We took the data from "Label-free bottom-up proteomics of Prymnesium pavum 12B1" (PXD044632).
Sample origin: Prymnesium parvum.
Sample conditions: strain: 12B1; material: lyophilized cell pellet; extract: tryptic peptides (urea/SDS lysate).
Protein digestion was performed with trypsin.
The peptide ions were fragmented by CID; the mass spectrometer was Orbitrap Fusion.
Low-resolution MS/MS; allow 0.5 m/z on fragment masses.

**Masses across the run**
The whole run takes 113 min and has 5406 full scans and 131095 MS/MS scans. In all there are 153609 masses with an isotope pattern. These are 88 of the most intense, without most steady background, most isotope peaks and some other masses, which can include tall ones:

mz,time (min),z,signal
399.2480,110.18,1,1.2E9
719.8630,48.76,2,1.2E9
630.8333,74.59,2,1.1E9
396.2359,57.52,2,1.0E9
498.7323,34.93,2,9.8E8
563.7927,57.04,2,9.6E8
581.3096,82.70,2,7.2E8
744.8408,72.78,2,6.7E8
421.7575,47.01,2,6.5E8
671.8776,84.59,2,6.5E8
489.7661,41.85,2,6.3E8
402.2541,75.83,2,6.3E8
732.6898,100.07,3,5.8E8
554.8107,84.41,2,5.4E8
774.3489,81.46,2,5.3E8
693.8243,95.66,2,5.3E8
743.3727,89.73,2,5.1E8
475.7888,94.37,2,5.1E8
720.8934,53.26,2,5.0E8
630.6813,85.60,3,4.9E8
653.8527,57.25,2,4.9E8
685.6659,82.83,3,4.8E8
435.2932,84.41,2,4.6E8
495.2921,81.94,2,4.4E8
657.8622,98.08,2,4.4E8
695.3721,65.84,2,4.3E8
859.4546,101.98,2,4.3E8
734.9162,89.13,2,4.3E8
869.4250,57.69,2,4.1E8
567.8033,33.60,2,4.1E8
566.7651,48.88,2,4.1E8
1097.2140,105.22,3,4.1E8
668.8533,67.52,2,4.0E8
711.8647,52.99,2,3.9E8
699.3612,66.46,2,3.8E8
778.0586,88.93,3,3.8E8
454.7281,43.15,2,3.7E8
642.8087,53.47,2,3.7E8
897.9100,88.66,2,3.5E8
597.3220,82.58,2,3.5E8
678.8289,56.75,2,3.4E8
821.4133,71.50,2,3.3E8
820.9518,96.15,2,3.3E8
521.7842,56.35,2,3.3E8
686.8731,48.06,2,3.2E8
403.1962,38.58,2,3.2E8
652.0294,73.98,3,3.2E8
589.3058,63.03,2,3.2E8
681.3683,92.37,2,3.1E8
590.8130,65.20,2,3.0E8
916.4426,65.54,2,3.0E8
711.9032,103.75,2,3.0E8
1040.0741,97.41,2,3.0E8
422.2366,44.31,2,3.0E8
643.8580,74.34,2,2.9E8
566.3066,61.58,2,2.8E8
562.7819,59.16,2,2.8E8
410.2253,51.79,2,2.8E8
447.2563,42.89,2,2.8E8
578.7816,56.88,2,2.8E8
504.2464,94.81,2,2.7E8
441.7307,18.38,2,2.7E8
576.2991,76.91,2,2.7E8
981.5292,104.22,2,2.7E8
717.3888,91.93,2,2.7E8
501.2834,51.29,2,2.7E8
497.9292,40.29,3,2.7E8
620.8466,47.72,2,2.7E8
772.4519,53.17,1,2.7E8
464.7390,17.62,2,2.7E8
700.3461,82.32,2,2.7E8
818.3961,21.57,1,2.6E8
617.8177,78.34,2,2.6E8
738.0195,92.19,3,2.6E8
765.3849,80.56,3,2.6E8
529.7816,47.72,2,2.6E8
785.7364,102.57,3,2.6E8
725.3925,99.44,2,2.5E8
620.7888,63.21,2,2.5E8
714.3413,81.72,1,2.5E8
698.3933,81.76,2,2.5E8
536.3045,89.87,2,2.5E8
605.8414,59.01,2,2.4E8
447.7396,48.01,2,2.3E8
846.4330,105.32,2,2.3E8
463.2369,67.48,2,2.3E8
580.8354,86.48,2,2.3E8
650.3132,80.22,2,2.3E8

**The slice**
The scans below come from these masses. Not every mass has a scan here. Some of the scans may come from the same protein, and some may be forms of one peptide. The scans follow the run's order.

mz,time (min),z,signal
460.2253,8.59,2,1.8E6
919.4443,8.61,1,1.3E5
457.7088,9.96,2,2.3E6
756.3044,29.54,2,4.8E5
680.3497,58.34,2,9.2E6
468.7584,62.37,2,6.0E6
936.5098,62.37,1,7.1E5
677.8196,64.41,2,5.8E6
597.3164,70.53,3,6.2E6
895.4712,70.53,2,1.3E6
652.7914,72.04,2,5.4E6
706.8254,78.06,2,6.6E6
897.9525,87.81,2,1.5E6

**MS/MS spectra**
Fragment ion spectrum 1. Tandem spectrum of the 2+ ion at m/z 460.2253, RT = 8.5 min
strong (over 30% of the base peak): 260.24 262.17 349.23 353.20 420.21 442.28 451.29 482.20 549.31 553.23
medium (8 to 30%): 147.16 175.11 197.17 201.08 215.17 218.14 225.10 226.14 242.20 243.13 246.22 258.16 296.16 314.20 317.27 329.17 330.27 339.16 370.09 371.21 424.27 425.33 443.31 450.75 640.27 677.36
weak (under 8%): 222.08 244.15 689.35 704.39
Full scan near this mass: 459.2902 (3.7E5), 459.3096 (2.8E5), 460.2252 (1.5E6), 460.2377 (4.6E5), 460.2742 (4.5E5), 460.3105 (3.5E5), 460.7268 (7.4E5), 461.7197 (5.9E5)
What each peak is:
175.11: y(1)
262.17: y(2)
349.23: y(3)
420.21: y(4)
549.31: y(5)
677.36: y(6)
339.16: y(6)++
243.13: b(2)
371.21: b(3)
225.10: b(2)-H2O
353.20: b(3)-H2O
482.20: b(4)-H2O
553.23: b(5)-H2O
640.27: b(6)-H2O
215.17: a(2)
451.29: precursor-H2O++
Suggested sequence: EIQEASSR
Chance of being right: 99%
Not ruled out: nothing close
From: SAM domain-containing protein (AB1Y20_010210, A0AB34K6Q6)

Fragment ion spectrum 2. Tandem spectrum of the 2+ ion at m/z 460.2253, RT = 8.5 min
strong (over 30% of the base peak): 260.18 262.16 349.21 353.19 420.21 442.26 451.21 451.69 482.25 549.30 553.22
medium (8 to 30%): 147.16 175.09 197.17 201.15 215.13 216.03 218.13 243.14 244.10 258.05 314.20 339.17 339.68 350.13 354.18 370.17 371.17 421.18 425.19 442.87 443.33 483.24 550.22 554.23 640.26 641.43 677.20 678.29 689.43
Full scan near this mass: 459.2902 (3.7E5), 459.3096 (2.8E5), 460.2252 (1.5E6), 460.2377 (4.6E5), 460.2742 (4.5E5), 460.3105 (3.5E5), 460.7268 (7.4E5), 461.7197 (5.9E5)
Same precursor as scan 1 and at about the same time. Recurring here: scan 1's b(3), y(1), y(2), y(3), y(4), y(5), y(6) and y(6)++.
What each peak is:
175.09: y(1)
262.16: y(2)
349.21: y(3)
420.21: y(4)
549.30: y(5)
677.20: y(6)
339.17: y(6)++
243.14: b(2)
371.17: b(3)
353.19: b(3)-H2O
482.25: b(4)-H2O
553.22: b(5)-H2O
640.26: b(6)-H2O
215.13: a(2)
451.69: precursor-H2O++
350.13: y(3) M+1
421.18: y(4) M+1
550.22: y(5) M+1
Suggested sequence: EIQEASSR
Chance of being right: 99%
Not ruled out: nothing close
From: SAM domain-containing protein (AB1Y20_010210, A0AB34K6Q6)

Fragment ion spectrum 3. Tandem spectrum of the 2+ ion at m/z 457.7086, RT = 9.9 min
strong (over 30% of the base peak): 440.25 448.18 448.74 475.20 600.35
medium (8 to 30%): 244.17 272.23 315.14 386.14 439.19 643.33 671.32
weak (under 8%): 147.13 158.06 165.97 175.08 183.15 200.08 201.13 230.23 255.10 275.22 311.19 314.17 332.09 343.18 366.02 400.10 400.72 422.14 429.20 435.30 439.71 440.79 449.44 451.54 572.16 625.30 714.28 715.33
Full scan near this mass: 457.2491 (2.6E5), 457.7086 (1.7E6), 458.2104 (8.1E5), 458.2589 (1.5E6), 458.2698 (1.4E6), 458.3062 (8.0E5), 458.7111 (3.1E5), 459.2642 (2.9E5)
What each peak is:
175.08: y(1)
272.23: y(2)
343.18: y(3)
440.25: y(4)
600.35: y(5)
671.32: y(6)
400.72: y(7)++
429.20: y(8)++
244.17: b(3)
315.14: b(4)
475.20: b(5)
572.16: b(6)
643.33: b(7)
255.10: y(2)-NH3
625.30: b(7)-H2O
448.74: precursor-H2O++
Suggested sequence: GGEAC(cam)PAPR
Chance of being right: 99%
Not ruled out: nothing close
From: Attractin/MKLN-like beta-propeller domain-containing protein (AB1Y20_010419, A0AB34IQQ6)

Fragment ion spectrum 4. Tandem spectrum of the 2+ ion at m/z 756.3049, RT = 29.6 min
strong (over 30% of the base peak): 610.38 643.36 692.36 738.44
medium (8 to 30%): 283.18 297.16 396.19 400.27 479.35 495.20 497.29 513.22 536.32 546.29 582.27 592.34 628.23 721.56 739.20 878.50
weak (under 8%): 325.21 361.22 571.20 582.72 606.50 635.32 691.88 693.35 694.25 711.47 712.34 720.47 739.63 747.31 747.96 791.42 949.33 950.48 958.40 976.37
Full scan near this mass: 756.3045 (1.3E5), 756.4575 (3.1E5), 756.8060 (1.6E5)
What each peak is:
536.32: y(4)
635.32: y(5)
692.36: y(6)
791.42: y(7)
396.19: y(7)++
878.50: y(8)
976.37: b(10)
958.40: b(10)-H2O
546.29: y(10)-H2O++ or b(5)-NH3
747.31: precursor-H2O++
Suggested sequence: TGDEC(cam)ASVGVNC(cam)DK
Chance of being right: 90%
Not ruled out: nothing close
From: Glycosyl hydrolase family 13 catalytic domain-containing protein (AB1Y20_019175, A0AB34JTC7)

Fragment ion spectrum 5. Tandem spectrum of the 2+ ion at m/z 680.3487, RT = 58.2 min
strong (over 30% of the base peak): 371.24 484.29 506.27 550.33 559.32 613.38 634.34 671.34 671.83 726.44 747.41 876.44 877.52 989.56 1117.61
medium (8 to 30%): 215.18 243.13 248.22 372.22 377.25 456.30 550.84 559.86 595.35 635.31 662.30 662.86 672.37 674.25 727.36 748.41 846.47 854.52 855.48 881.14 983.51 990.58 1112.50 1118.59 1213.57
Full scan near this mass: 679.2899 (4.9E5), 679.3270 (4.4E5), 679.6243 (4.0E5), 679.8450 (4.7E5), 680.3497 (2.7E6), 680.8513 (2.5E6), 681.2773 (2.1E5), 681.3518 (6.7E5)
What each peak is:
248.22: y(2)
377.25: y(3)
506.27: y(4)
634.34: y(5)
747.41: y(6)
876.44: y(7)
989.56: y(8)
1117.61: y(9)
559.32: y(9)++
243.13: b(2)
371.24: b(3)
484.29: b(4)
613.38: b(5)
726.44: b(6)
854.52: b(7)
983.51: b(8)
1112.50: b(9)
1213.57: b(10)
595.35: b(5)-H2O
215.18: a(2)
456.30: a(4)
671.83: precursor-H2O++
372.22: b(3) M+1
635.31: y(5) M+1
727.36: b(6) M+1
748.41: y(6) M+1
855.48: b(7) M+1
877.52: y(7) M+1
990.58: y(8) M+1
1118.59: y(9) M+1
Suggested sequence: LEQIELQEETK
Chance of being right: 99%
Not ruled out: nothing close
From: SAM domain-containing protein (AB1Y20_010210, A0AB34K6Q6)

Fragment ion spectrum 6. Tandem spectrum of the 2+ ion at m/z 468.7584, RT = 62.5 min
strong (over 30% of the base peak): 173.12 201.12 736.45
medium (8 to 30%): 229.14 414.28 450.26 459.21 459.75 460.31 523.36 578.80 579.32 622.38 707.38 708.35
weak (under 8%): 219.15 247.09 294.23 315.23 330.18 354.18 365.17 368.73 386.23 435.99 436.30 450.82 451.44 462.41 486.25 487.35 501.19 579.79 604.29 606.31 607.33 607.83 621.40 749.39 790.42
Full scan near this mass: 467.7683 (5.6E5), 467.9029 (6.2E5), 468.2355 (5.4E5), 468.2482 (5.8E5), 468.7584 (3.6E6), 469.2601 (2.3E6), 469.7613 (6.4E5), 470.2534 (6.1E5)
What each peak is:
294.23: y(2)
365.17: y(3)
436.30: y(4)
523.36: y(5)
622.38: y(6)
736.45: y(7)
368.73: y(7)++
201.12: b(2)
315.23: b(3)
414.28: b(4)
501.19: b(5)
790.42: b(8)
604.29: y(6)-H2O
173.12: a(2)
386.23: a(4)
459.75: precursor-H2O++
Suggested sequence: SLNVSAAFK
Chance of being right: 99%
Not ruled out: nothing close
From: Attractin/MKLN-like beta-propeller domain-containing protein (AB1Y20_010419, A0AB34IQQ6)

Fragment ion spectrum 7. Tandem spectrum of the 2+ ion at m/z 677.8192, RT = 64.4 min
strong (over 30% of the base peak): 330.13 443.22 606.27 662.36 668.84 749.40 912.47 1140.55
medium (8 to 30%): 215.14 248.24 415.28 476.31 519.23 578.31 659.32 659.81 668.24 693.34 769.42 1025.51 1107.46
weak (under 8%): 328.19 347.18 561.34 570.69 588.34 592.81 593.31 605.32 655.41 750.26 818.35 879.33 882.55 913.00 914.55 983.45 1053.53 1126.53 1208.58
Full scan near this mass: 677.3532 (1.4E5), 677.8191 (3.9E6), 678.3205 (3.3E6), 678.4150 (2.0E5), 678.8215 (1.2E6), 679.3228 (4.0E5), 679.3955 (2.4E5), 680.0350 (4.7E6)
What each peak is:
248.24: y(2)
347.18: y(3)
476.31: y(4)
605.32: y(5)
662.36: y(6)
749.40: y(7)
912.47: y(8)
1025.51: y(9)
1140.55: y(10)
570.69: y(10)++
215.14: b(2)
330.13: b(3)
443.22: b(4)
606.27: b(5)
693.34: b(6)
879.33: b(8)
1107.46: b(10)
1208.58: b(11)
415.28: a(4)
578.31: a(5)
668.84: precursor-H2O++
Suggested sequence: DVDLYSGEEVTK
Chance of being right: 99%
Not ruled out: nothing close
From: Attractin/MKLN-like beta-propeller domain-containing protein (AB1Y20_010419, A0AB34IQQ6)

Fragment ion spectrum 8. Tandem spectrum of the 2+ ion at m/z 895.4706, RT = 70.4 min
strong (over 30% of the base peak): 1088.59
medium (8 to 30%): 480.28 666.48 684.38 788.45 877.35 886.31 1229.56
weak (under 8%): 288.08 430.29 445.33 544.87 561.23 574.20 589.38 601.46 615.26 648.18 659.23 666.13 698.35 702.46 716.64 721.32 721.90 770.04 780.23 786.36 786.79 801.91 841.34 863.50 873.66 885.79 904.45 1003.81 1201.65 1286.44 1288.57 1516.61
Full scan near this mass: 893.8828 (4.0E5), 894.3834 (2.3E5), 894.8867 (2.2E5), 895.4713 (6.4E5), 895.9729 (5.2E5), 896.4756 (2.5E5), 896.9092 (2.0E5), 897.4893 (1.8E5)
What each peak is:
430.29: y(4)
659.23: y(6)
716.64: y(7)
904.45: y(9)
1088.59: y(11)
544.87: y(11)++
1201.65: y(12)
601.46: y(12)++
1288.57: y(13)
788.45: y(15)++
589.38: b(5)
702.46: b(6)
698.35: y(7)-H2O
786.36: y(8)-NH3
684.38: b(6)-H2O
288.08: a(3)
561.23: a(5)
Suggested sequence: TLTWSIPSTSGTKPSAR
Chance of being right: 99%
Not ruled out: nothing close
From: Attractin/MKLN-like beta-propeller domain-containing protein (AB1Y20_010419, A0AB34IQQ6)

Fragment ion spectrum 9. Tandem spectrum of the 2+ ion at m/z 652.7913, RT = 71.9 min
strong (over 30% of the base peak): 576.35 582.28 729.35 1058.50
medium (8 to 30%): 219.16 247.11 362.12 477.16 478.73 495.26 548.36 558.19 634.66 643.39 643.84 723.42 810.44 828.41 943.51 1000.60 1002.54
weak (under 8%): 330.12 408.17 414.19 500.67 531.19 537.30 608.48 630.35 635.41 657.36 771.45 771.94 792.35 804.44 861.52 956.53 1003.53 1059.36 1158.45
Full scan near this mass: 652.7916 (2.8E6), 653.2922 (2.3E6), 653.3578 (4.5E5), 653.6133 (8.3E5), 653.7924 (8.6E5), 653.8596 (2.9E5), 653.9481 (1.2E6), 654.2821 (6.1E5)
What each peak is:
408.17: y(3)
495.26: y(4)
582.28: y(5)
729.35: y(6)
828.41: y(7)
943.51: y(8)
1058.50: y(9)
247.11: b(2)
362.12: b(3)
477.16: b(4)
576.35: b(5)
723.42: b(6)
810.44: b(7)
1158.45: b(10)
558.19: b(5)-H2O
792.35: b(7)-H2O
219.16: a(2)
548.36: a(5)
643.84: precursor-H2O++
1059.36: y(9) M+1
Suggested sequence: FVDDVFSSTC(cam)K
Chance of being right: 99%
Not ruled out: nothing close
From: Attractin/MKLN-like beta-propeller domain-containing protein (AB1Y20_010419, A0AB34IQQ6)

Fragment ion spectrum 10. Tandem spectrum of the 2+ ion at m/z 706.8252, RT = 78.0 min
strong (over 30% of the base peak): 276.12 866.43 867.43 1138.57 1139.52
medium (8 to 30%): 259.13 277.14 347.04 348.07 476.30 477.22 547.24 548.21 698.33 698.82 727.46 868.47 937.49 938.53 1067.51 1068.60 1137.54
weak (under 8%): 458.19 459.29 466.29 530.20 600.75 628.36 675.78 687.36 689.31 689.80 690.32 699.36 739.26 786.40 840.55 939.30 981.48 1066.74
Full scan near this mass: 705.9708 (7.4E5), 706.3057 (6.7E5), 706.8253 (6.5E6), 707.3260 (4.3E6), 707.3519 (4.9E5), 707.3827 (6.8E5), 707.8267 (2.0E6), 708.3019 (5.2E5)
What each peak is:
466.29: y(4)
866.43: y(8)
937.49: y(9)
1137.54: y(11)
276.12: b(2)
347.04: b(3)
476.30: b(4)
547.24: b(5)
259.13: b(2)-NH3
458.19: b(4)-H2O
459.29: b(4)-NH3
530.20: b(5)-NH3
687.36: a(7)
698.82: precursor-NH3++
Suggested sequence: FQAEAPATMFGDK
Chance of being right: 99%
Not ruled out: nothing close
From: Attractin/MKLN-like beta-propeller domain-containing protein (AB1Y20_010419, A0AB34IQQ6)

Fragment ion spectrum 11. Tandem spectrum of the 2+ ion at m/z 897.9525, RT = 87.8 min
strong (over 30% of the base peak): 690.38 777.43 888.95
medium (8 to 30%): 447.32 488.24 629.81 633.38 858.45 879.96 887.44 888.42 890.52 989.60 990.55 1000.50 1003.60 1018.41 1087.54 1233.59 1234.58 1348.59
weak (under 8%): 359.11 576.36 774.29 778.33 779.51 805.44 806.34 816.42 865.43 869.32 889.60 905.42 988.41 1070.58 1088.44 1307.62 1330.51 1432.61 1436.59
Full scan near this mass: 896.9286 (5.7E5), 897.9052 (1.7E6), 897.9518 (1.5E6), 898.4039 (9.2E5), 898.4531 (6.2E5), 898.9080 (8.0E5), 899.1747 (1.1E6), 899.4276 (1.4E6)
What each peak is:
359.11: y(3)
488.24: y(4)
858.45: y(8)
1307.62: b(13)
1436.59: b(14)
1070.58: y(10)-H2O
690.38: b(7)-NH3
888.95: precursor-H2O++
Suggested sequence: AFSSQSVMVGTLVEPSR
Chance of being right: 80%
Not ruled out: AFSSQSVVMGTLVEPSR (10%)
From: SAM domain-containing protein (AB1Y20_010210, A0AB34K6Q6), if the peptide is right

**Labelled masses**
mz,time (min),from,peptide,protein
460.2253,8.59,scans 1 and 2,EIQEASSR,SAM domain-containing protein (A0AB34K6Q6)
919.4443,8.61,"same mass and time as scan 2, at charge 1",EIQEASSR,SAM domain-containing protein (A0AB34K6Q6)
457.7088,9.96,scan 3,GGEAC(cam)PAPR,Attractin/MKLN-like beta-propeller domain-containing protein (A0AB34IQQ6)
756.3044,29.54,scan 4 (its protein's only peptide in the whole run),TGDEC(cam)ASVGVNC(cam)DK,Glycosyl hydrolase family 13 catalytic domain-containing protein (A0AB34JTC7) (rests on one peptide)
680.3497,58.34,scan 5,LEQIELQEETK,SAM domain-containing protein (A0AB34K6Q6)
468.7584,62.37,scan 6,SLNVSAAFK,Attractin/MKLN-like beta-propeller domain-containing protein (A0AB34IQQ6)
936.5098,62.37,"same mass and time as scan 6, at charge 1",SLNVSAAFK,Attractin/MKLN-like beta-propeller domain-containing protein (A0AB34IQQ6)
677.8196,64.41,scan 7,DVDLYSGEEVTK,Attractin/MKLN-like beta-propeller domain-containing protein (A0AB34IQQ6)
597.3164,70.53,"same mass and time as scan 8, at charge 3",TLTWSIPSTSGTKPSAR,Attractin/MKLN-like beta-propeller domain-containing protein (A0AB34IQQ6)
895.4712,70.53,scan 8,TLTWSIPSTSGTKPSAR,Attractin/MKLN-like beta-propeller domain-containing protein (A0AB34IQQ6)
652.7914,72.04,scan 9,FVDDVFSSTC(cam)K,Attractin/MKLN-like beta-propeller domain-containing protein (A0AB34IQQ6)
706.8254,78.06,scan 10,FQAEAPATMFGDK,Attractin/MKLN-like beta-propeller domain-containing protein (A0AB34IQQ6)
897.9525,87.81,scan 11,AFSSQSVMVGTLVEPSR (uncertain),"SAM domain-containing protein (A0AB34K6Q6), if the peptide is right"

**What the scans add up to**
- Scans 1, 2 and 5: 2 peptides of SAM domain-containing protein (AB1Y20_010210, A0AB34K6Q6). These scans cover residues 32-39 and 127-137 of its 460 residues. Scan 11 may belong here too.
- Scans 3, 6, 7, 8, 9 and 10: 6 peptides of Attractin/MKLN-like beta-propeller domain-containing protein (AB1Y20_010419, A0AB34IQQ6). These scans cover residues 114-126, 158-166, 206-222, 439-449, 516-527 and 566-574 of its 616 residues.